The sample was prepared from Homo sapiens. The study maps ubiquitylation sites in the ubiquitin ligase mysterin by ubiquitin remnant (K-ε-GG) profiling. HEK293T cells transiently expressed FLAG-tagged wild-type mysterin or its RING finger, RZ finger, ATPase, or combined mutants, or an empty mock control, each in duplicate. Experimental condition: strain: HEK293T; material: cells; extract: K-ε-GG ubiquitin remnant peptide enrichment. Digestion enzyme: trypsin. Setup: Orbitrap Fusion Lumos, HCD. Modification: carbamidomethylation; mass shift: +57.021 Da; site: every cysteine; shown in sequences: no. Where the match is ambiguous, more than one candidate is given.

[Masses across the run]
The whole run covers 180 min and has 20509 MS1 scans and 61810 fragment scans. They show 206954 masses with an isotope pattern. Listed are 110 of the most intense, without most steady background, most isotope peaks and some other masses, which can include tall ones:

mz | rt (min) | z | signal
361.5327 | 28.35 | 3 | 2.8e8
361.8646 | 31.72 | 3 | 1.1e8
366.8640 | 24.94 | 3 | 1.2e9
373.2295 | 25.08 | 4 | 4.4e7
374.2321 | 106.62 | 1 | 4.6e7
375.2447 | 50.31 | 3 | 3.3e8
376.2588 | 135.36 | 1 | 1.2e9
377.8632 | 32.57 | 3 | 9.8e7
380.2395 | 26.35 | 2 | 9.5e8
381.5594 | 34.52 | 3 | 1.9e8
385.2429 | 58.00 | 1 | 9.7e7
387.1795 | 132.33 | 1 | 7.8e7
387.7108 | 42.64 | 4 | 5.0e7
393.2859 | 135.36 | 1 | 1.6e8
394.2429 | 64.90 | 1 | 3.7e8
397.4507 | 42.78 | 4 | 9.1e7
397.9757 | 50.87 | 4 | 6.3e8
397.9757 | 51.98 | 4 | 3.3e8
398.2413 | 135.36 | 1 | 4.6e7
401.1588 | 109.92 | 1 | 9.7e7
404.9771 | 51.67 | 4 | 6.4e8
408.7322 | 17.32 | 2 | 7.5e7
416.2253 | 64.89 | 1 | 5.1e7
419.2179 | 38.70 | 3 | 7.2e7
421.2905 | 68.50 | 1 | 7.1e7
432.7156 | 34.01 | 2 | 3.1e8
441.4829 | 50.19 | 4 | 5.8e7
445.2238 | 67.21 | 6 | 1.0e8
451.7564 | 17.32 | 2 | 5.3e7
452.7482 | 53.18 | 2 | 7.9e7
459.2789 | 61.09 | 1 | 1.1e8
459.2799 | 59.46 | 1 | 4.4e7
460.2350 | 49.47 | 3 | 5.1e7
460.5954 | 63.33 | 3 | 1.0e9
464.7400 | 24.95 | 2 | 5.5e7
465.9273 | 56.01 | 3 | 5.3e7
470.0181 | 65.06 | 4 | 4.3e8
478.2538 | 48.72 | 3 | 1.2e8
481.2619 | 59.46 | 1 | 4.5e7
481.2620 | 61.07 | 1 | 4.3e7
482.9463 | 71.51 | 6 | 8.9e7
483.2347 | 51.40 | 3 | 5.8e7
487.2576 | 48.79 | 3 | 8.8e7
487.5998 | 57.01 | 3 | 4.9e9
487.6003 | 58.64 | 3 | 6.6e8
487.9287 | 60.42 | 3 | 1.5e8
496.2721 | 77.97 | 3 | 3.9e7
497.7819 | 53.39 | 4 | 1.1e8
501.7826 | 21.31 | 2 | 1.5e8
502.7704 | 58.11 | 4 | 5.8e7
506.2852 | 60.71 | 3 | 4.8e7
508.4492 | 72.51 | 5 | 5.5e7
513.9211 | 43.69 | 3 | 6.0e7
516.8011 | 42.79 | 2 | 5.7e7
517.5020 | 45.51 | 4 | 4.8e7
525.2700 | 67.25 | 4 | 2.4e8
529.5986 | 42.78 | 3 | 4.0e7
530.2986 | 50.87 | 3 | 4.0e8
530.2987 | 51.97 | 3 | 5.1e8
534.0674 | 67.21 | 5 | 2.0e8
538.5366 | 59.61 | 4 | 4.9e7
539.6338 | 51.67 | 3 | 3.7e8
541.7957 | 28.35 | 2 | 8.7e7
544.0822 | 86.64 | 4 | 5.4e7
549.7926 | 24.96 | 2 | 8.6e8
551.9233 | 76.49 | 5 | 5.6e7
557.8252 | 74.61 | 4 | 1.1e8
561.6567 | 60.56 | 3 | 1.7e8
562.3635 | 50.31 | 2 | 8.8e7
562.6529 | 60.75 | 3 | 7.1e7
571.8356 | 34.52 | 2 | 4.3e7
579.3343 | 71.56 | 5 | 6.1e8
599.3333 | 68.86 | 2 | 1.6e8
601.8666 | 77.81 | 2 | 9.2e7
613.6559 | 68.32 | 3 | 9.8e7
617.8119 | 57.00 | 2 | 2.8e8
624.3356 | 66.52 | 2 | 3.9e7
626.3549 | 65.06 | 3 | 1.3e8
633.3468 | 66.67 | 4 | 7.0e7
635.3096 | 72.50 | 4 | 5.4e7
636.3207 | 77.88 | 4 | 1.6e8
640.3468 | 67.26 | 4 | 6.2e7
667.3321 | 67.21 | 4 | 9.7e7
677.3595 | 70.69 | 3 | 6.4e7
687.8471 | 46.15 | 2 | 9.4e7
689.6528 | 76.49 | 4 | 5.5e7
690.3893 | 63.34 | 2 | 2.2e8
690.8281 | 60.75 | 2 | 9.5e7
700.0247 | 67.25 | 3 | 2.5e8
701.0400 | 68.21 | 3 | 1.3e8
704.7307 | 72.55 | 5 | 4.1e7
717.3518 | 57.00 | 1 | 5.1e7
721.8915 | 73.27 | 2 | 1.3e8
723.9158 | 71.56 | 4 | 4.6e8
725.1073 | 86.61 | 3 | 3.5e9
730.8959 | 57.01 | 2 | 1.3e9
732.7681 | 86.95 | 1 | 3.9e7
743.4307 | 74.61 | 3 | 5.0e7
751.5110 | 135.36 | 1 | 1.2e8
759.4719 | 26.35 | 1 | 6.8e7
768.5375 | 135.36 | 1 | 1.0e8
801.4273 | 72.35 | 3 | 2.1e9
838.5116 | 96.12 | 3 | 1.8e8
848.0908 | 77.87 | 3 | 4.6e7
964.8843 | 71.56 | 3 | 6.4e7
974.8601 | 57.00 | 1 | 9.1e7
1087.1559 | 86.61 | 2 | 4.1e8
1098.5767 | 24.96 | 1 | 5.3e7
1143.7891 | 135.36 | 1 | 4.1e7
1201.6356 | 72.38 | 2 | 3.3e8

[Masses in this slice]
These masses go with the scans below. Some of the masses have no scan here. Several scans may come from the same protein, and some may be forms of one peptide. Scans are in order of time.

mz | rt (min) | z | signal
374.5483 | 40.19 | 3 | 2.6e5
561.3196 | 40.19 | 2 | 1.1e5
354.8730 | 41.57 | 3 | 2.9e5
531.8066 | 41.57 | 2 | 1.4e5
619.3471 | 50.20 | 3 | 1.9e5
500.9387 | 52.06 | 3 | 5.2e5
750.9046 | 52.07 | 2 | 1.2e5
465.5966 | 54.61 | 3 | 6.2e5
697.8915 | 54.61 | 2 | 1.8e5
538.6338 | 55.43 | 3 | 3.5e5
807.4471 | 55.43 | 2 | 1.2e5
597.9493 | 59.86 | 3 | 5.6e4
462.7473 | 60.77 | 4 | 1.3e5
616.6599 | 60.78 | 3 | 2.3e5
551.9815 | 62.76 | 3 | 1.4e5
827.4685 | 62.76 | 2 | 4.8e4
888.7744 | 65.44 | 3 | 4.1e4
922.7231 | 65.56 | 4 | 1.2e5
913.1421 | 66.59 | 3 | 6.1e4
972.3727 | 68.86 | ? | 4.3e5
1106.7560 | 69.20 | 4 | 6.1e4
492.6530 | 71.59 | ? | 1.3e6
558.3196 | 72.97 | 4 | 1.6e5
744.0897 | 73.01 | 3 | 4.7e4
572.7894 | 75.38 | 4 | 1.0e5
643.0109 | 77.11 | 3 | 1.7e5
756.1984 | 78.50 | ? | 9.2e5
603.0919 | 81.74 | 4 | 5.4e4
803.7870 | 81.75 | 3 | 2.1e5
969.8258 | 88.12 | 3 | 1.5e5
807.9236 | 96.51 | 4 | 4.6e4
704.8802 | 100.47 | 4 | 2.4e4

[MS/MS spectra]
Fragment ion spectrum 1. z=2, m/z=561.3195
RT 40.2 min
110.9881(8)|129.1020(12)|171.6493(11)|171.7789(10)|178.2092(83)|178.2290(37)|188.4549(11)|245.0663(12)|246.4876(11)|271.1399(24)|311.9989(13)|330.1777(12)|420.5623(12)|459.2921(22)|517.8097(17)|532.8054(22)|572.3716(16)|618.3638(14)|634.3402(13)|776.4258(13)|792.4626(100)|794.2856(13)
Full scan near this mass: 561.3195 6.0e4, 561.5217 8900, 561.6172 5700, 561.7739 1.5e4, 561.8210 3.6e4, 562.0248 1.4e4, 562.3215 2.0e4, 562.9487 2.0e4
Peptide call: SK(gg)GYILQAK - 0.99
Fragment annotation: 129.1020 y1-H2O | 330.1777 b2 | 459.2921 y4 | 517.8097 y8++ | 572.3716 y5 | 776.4258 b6 | 792.4626 y7

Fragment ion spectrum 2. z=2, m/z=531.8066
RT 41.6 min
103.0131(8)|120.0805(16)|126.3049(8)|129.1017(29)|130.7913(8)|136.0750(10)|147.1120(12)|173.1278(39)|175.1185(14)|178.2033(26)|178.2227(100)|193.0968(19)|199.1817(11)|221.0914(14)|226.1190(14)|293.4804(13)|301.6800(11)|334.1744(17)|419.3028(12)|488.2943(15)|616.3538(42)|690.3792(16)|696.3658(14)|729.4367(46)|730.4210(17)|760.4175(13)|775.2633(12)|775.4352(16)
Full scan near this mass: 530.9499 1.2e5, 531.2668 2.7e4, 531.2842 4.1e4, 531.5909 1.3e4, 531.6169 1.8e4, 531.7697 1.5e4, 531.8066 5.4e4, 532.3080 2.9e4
Peptide call: GYILQAK(gg)R - 0.99
Fragment annotation: 136.0750 Y immonium | 175.1185 y1 | 193.0968 a2 | 221.0914 b2 | 334.1744 b3 | 488.2943 y3 | 616.3538 y4 | 729.4367 y5

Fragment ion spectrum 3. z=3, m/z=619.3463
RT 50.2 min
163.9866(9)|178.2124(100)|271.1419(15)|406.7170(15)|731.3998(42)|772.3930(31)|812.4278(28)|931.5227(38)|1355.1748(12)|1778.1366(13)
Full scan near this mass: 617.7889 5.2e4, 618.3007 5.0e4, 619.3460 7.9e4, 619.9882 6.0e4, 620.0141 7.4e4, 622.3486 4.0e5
Peptide call: IK(gg)STNPGISIGDVAK(gg)K - 0.20 or IK(gg)STNPGISIGDVAKK(gg) - 0.05
The fragments leave the site open.
Fragment annotation, taking the likeliest candidate: 406.7170 b7++ | 731.3998 y6 | 812.4278 b7 | 931.5227 y8

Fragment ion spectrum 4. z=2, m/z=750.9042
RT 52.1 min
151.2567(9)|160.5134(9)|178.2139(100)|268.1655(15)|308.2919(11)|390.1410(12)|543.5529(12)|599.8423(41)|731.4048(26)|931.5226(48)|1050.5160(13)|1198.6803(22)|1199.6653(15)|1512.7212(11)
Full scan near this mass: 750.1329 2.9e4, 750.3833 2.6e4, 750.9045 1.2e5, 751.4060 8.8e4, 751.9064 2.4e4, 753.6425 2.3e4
Peptide call: STNPGISIGDVAK(gg)K - 0.50 or STNPGISIGDVAKK(gg) - 0.05
The fragments leave the site open.
Fragment annotation, taking the likeliest candidate: 268.1655 internal-PGI | 599.8423 y11++ | 731.4048 y6 | 931.5226 y8 | 1198.6803 y11

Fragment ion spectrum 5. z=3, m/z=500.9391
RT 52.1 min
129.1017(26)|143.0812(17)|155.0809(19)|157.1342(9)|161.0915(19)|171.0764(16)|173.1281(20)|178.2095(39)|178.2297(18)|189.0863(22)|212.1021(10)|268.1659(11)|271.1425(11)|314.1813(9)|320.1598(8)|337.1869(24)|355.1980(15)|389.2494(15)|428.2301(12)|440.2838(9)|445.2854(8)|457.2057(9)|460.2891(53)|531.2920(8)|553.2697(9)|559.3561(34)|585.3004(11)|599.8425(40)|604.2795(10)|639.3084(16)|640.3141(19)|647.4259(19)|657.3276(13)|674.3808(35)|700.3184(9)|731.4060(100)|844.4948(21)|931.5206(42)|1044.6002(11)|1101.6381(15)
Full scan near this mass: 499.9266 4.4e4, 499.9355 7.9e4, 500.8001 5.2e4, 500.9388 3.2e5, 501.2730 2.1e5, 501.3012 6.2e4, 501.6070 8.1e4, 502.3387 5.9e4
Peptide call: STNPGISIGDVAK(gg)K - 0.98
Fragment annotation: 129.1017 y1-H2O | 155.0809 internal-PG | 161.0915 a2 | 171.0764 b2-H2O | 189.0863 b2 | 212.1021 internal-NP | 268.1659 internal-PGI | 314.1813 internal-AK(gg) | 355.1980 internal-PGIS | 389.2494 y2 | 457.2057 b5 | 460.2891 y3 | 553.2697 b6-NH3 | 559.3561 y4 | 599.8425 y11++ | 639.3084 b7-H2O | 657.3276 b7 | 674.3808 y5 | 731.4060 y6 | 844.4948 y7 | 931.5206 y8 | 1044.6002 y9 | 1101.6381 y10

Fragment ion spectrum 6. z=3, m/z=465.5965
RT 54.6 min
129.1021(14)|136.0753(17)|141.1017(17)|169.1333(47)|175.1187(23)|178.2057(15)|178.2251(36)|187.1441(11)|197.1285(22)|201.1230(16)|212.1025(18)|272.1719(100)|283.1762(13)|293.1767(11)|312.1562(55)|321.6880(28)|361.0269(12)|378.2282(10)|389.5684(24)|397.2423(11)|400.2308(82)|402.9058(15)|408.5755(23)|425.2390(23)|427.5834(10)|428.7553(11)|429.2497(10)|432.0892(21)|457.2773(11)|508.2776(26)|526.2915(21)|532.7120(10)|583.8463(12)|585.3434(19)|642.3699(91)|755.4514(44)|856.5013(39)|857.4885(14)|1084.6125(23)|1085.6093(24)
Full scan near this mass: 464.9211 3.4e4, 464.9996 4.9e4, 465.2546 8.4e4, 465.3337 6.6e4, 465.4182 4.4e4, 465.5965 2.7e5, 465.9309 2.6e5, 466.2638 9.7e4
Peptide call: GGPVDLTLK(gg)QPR - 0.99
Fragment annotation: 169.1333 internal-PV-CO | 175.1187 y1 | 197.1285 internal-PV | 212.1025 b3 | 272.1719 y2 | 312.1562 internal-PVD | 321.6880 y4++ | 378.2282 y5++ | 400.2308 y3 | 425.2390 internal-PVDL | 427.5834 y10+++ | 428.7553 y6++ | 457.2773 internal-TLK(gg) | 526.2915 internal-PVDLT | 642.3699 y4 | 755.4514 y5 | 856.5013 y6 | 1084.6125 y8 | 1085.6093 y8 M+1

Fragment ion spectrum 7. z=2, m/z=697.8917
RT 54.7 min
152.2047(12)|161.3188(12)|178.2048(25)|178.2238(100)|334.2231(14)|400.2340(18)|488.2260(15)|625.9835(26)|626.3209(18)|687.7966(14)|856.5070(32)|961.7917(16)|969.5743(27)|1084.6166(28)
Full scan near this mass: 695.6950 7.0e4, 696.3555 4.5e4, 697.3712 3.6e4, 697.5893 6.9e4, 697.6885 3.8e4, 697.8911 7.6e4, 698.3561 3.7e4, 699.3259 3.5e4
Same neutral mass as scan 6, at another charge and at about the same time. Recurring here: that scan's y3, y6 and y8.
Peptide call: GGPVDLTLK(gg)QPR - 0.90
Fragment annotation: 400.2340 y3 | 856.5070 y6 | 969.5743 y7 | 1084.6166 y8

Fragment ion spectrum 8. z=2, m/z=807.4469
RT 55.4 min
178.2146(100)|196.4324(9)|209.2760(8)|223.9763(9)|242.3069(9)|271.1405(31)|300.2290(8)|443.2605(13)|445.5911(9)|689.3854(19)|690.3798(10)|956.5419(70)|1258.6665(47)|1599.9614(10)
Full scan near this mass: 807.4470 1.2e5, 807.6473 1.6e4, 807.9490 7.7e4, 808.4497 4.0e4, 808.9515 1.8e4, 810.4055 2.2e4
Peptide call: IK(gg)STNPGISIGDVAK - 0.90
Fragment annotation: 443.2605 b3 | 689.3854 y7 | 956.5419 y10 | 1258.6665 y13

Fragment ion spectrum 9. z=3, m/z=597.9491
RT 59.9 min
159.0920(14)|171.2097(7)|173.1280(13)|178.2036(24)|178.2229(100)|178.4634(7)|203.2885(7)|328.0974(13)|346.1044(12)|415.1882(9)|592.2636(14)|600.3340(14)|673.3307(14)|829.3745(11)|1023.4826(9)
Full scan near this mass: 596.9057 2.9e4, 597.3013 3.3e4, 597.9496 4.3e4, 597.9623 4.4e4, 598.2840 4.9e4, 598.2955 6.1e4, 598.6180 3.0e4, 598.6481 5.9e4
Peptide call: K(gg)LGEMWNNLNDSEK - 0.60
Fragment annotation: 159.0920 W immonium | 592.2636 y5 | 673.3307 b5

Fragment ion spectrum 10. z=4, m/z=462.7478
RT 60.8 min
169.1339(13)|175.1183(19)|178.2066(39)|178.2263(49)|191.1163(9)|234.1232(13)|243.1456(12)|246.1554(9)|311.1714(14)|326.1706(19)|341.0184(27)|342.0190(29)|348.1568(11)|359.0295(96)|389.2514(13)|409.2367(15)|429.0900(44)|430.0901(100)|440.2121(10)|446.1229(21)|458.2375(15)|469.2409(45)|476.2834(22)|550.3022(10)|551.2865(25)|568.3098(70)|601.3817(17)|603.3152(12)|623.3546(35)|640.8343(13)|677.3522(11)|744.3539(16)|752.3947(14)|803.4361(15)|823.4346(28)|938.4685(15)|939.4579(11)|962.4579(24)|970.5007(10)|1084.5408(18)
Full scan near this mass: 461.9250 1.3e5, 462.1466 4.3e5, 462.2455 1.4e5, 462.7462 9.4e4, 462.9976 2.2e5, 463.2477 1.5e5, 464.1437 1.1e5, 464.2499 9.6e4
Peptide call: KNPEVPVNFAEFSK(gg)K - 0.98
Fragment annotation: 243.1456 b2 | 311.1714 internal-PVN | 326.1706 internal-PEV | 348.1568 internal-FAE | 389.2514 y2 | 440.2121 internal-NPEV | 458.2375 internal-PVNF | 469.2409 b4 | 476.2834 y3 | 550.3022 b5-H2O | 551.2865 b5-NH3 | 568.3098 b5 | 623.3546 y4 | 640.8343 y10++ | 752.3947 y5 | 823.4346 y6 | 970.5007 y7 | 1084.5408 y8

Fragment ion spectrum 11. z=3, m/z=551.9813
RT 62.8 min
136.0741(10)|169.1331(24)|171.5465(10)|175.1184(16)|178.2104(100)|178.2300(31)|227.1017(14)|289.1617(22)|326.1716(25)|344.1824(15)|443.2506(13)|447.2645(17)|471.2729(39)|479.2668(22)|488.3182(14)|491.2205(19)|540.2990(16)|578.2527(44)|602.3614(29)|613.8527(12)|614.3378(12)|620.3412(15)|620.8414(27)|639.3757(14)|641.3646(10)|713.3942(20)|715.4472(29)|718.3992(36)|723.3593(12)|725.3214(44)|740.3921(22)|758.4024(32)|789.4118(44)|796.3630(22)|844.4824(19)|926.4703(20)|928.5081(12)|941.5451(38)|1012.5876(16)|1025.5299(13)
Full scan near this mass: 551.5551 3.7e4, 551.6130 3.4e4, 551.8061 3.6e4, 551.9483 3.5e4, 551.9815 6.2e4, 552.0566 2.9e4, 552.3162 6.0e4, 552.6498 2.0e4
Peptide call: AK(gg)QVTAPELNSIIR - 0.99
Fragment annotation: 175.1184 y1 | 471.2729 y8++ | 488.3182 y4 | 602.3614 y5 | 713.3942 b6 | 715.4472 y6 | 844.4824 y7 | 941.5451 y8 | 1012.5876 y9

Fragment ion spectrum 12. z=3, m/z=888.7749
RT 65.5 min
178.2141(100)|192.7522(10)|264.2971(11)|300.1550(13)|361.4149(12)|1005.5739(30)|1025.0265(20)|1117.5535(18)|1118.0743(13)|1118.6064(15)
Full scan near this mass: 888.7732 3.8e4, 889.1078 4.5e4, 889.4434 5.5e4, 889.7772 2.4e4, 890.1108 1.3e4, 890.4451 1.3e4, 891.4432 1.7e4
Peptide call: LGEMWNNLNDSEKQPYITK(gg)AAK - 0.55
Fragment annotation: 300.1550 b3 | 1005.5739 y8 | 1117.5535 y18++

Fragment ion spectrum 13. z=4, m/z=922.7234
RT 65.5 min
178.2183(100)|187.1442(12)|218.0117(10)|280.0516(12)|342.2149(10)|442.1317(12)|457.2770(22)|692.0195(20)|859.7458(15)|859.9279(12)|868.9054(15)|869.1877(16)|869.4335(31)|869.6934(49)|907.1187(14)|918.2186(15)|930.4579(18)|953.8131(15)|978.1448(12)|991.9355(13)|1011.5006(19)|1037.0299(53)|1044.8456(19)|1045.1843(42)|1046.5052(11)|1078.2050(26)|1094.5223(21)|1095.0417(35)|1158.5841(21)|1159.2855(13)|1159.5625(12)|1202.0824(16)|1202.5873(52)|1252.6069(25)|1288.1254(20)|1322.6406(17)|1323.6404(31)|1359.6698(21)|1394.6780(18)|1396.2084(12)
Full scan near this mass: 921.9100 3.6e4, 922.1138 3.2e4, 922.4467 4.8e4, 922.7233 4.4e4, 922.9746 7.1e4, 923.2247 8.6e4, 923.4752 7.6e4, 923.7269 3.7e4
Peptide call: TIK(gg)VTTAAAAAATSQDPEQHLTELREPAPGTNQR - 0.90
Fragment annotation: 187.1442 a2 | 457.2770 b3 | 869.1877 y32++++ | 869.4335 y32++++ M+1 | 918.2186 p-H2O++++ | 953.8131 y27+++ | 1037.0299 y18++ | 1044.8456 y30+++ | 1045.1843 y30+++ M+1 | 1094.5223 y19++ | 1158.5841 y20++ | 1202.0824 y21++ | 1252.6069 y22++ | 1288.1254 y23++ | 1323.6404 y24++ | 1394.6780 y26++

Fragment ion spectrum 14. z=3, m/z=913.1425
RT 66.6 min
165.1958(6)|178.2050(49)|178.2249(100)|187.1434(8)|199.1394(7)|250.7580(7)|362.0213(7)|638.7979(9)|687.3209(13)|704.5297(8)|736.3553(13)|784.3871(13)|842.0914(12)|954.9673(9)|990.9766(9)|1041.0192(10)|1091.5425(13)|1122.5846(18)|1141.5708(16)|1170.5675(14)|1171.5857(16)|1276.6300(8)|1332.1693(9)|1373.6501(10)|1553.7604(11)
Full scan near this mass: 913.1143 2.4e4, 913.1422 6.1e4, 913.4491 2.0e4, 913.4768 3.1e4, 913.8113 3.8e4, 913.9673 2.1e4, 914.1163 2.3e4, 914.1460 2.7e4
Peptide call: TIK(gg)VTTAAAAAATSQDPEQHLTELR - 0.60
Fragment annotation: 187.1434 a2 | 954.9673 y18++ | 1041.0192 y20++ | 1091.5425 y21++ | 1122.5846 y9 | 1553.7604 y13

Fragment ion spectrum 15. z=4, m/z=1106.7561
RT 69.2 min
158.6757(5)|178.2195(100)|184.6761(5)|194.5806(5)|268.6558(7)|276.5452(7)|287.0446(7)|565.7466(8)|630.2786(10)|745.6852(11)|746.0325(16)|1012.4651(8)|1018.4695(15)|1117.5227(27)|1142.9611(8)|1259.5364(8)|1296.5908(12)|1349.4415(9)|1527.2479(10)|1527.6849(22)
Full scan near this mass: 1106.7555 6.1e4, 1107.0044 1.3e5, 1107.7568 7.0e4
Peptide call: (ac)-MNQTDKNQQEIPSYLNDEPPEGSMK(gg)DHPQQQPGMLSR - 0.60
Fragment annotation: 565.7466 b9++ | 630.2786 b10++ | 1117.5227 y19++ | 1259.5364 b10 | 1296.5908 y22++

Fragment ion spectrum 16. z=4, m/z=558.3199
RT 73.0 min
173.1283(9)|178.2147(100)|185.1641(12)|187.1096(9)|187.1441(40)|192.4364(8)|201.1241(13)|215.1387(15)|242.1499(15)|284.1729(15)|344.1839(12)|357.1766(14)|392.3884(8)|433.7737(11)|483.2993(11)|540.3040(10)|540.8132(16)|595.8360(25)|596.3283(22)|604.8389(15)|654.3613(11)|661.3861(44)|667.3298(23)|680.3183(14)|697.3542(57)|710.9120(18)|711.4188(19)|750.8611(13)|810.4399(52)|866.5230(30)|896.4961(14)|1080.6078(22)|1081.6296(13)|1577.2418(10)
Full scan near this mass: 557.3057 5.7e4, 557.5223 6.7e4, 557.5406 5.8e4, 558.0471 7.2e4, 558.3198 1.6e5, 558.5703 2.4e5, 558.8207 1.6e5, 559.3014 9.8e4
Peptide call: DLKPENIVLQDVGGK(gg)IIHK - 0.90
Fragment annotation: 201.1241 a2 | 242.1499 internal-LQ | 284.1729 y2 | 357.1766 internal-ENI | 483.2993 y8++ | 540.8132 y9++ | 595.8360 y10-H2O++ | 596.3283 y10-NH3++ | 604.8389 y10++ | 661.3861 y11++ | 697.3542 b6 | 710.9120 y12++ | 711.4188 y12++ M+1 | 810.4399 b7 | 866.5230 y7 | 1080.6078 y9

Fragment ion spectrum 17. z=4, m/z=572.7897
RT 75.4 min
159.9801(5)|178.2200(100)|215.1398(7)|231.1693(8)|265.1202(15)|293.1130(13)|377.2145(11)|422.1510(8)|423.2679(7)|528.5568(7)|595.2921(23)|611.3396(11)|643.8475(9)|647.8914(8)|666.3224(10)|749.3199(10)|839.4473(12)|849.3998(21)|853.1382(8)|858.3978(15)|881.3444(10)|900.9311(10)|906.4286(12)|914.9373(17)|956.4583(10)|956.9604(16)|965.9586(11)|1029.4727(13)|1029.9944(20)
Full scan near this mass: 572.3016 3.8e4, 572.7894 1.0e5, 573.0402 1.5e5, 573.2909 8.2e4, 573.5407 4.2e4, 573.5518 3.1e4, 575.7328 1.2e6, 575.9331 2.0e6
Peptide call: TMDRFDDHK(gg)GPTISLTQIV - 0.60
Fragment annotation: 231.1693 y2 | 749.3199 b12-H2O++ | 849.3998 b14-H2O++ | 858.3978 b14++ | 881.3444 b7 | 906.4286 b15-NH3++ | 914.9373 b15++ | 956.4583 b16-H2O++ | 956.9604 b16-NH3++ | 1029.4727 b17++

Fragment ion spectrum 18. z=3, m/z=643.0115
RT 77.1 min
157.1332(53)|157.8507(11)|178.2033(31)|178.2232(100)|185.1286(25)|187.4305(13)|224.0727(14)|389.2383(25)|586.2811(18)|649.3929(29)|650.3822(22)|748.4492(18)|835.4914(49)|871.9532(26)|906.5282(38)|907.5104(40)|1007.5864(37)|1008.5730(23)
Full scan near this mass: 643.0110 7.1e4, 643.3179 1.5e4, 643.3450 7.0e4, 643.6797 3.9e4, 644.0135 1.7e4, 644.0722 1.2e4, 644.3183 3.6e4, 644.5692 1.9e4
Peptide call: LASGSFDK(gg)TASVFLLEK - 0.90
Fragment annotation: 157.1332 a2 | 185.1286 b2 | 389.2383 y3 | 649.3929 y5 | 835.4914 y7 | 871.9532 y15++ | 906.5282 y8 | 1007.5864 y9

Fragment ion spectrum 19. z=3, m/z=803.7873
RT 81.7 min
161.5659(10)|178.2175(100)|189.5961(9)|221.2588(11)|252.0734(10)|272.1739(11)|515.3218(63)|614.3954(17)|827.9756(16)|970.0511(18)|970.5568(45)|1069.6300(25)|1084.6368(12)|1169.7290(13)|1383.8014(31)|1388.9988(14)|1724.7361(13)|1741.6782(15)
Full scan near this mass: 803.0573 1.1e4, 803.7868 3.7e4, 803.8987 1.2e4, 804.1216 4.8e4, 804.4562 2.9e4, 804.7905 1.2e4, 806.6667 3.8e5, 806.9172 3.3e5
Peptide call: GGVSAVAGGVTAVGSAVVNK(gg)VPLTGK - 0.90
Fragment annotation: 515.3218 y5 | 614.3954 y6 | 827.9756 y16++ | 970.0511 y20++ | 970.5568 y8 | 1069.6300 y9 | 1383.8014 y13

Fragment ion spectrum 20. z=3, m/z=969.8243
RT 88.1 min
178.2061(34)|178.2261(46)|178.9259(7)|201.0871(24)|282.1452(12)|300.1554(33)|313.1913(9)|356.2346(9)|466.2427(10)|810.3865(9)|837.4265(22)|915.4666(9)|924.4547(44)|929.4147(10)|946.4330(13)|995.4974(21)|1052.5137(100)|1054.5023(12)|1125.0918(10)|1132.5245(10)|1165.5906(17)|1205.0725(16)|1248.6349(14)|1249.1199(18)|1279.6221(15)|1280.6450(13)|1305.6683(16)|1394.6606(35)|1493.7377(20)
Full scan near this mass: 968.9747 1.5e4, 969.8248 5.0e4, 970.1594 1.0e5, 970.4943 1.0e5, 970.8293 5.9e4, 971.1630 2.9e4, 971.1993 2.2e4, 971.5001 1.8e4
Peptide call: EAVLSCSQALK(gg)IVDNLGASGNSLYQR - 0.90
Fragment annotation: 201.0871 b2 | 282.1452 b3-H2O | 300.1554 b3 | 466.2427 y3 | 837.4265 y7 | 924.4547 y8 | 929.4147 b9-NH3 | 946.4330 b9 | 995.4974 y9 | 1052.5137 y10 | 1165.5906 y11 | 1394.6606 y13 | 1493.7377 y14

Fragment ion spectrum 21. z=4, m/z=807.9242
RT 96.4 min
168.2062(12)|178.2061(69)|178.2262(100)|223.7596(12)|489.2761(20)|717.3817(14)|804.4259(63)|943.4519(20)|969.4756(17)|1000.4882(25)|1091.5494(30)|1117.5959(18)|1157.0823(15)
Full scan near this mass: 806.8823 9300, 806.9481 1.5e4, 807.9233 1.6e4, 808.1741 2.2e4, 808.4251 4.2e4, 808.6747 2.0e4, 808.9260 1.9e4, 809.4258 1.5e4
Peptide call: LLNKPENCCGLK(gg)ESQILSLLSDIGSGIR - 0.50 or LLNK(gg)PENCCGLKESQILSLLSDIGSGIR - 0.10
The fragments leave the site open.
Fragment annotation, taking the likeliest candidate: 489.2761 y5 | 717.3817 y7 | 804.4259 y8 | 943.4519 b15++ | 969.4756 b8 | 1091.5494 b18-NH3++

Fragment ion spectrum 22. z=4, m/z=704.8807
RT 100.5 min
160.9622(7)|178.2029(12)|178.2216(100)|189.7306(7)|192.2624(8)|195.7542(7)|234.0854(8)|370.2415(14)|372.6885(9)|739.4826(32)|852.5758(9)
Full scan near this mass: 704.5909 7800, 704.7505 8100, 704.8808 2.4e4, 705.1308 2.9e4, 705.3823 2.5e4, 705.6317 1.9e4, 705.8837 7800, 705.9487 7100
Peptide call: SLSDCVNYIVQDSK(gg)IQLPIIQLR - 0.60
Fragment annotation: 370.2415 y6++ | 739.4826 y6 | 852.5758 y7

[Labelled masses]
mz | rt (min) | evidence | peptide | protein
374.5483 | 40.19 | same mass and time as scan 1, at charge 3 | SK(gg)GYILQAK | GCLM
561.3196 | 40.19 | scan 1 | SK(gg)GYILQAK | GCLM
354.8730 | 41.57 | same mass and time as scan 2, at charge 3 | GYILQAK(gg)R | GCLM
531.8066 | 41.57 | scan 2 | GYILQAK(gg)R | GCLM
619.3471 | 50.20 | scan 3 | IK(gg)STNPGISIGDVAK(gg)K (only a guess) | HMGB3, if the peptide is right
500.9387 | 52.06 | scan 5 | STNPGISIGDVAK(gg)K | HMGB3
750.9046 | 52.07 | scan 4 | STNPGISIGDVAK(gg)K (uncertain) | HMGB3, if the peptide is right
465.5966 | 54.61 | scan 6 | GGPVDLTLK(gg)QPR | CHUK
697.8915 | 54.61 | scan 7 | GGPVDLTLK(gg)QPR | CHUK
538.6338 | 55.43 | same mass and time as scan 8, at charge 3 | IK(gg)STNPGISIGDVAK | HMGB3
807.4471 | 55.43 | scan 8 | IK(gg)STNPGISIGDVAK | HMGB3
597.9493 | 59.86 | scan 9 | K(gg)LGEMWNNLNDSEK (uncertain) | HMGB3, if the peptide is right
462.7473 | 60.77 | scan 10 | KNPEVPVNFAEFSK(gg)K | HMGB3
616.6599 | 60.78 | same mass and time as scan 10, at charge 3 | KNPEVPVNFAEFSK(gg)K | HMGB3
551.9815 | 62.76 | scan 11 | AK(gg)QVTAPELNSIIR | TLE5
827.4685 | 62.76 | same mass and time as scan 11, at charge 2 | AK(gg)QVTAPELNSIIR | TLE5
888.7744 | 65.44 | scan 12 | LGEMWNNLNDSEKQPYITK(gg)AAK (uncertain) | HMGB3, if the peptide is right
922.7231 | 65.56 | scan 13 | TIK(gg)VTTAAAAAATSQDPEQHLTELREPAPGTNQR | COPS7A
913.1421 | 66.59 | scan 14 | TIK(gg)VTTAAAAAATSQDPEQHLTELR (uncertain) | COPS7A, if the peptide is right
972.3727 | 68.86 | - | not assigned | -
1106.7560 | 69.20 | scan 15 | (ac)-MNQTDKNQQEIPSYLNDEPPEGSMK(gg)DHPQQQPGMLSR (uncertain) | TMEM263, if the peptide is right
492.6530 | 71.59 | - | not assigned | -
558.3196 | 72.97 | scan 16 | DLKPENIVLQDVGGK(gg)IIHK | CHUK
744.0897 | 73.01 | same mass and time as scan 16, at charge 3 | DLKPENIVLQDVGGK(gg)IIHK | CHUK
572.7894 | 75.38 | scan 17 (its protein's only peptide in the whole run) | TMDRFDDHK(gg)GPTISLTQIV (uncertain) | ATP6AP1, if the peptide is right (rests on one peptide)
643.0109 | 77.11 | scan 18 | LASGSFDK(gg)TASVFLLEK | THOC3
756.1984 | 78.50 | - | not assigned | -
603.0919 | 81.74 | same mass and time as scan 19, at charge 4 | GGVSAVAGGVTAVGSAVVNK(gg)VPLTGK | TMEM263
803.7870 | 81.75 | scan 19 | GGVSAVAGGVTAVGSAVVNK(gg)VPLTGK | TMEM263
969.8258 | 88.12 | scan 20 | EAVLSCSQALK(gg)IVDNLGASGNSLYQR | SKIC3
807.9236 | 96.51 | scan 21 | LLNKPENCCGLK(gg)ESQILSLLSDIGSGIR (uncertain) | CHUK, if the peptide is right
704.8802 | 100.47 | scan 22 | SLSDCVNYIVQDSK(gg)IQLPIIQLR (uncertain) | CHUK, if the peptide is right

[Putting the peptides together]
- Scans 1 and 2: 2 peptides of Glutamate--cysteine ligase regulatory subunit (GCLM, P48507). These scans cover residues 262-271 of its 274 residues.
- Scans 5, 8 and 10: 3 peptides of High mobility group protein B3 (HMGB3, O15347). These scans cover residues 30-44 and 111-126 of its 200 residues. Scans 3, 4, 9 and 12 may belong here too.
- Scans 6, 7 and 16: 2 peptides of Inhibitor of nuclear factor kappa-B kinase subunit alpha (CHUK, O15111). These scans cover residues 144-162 and 288-299 of its 745 residues. Scans 21 and 22 may belong here too.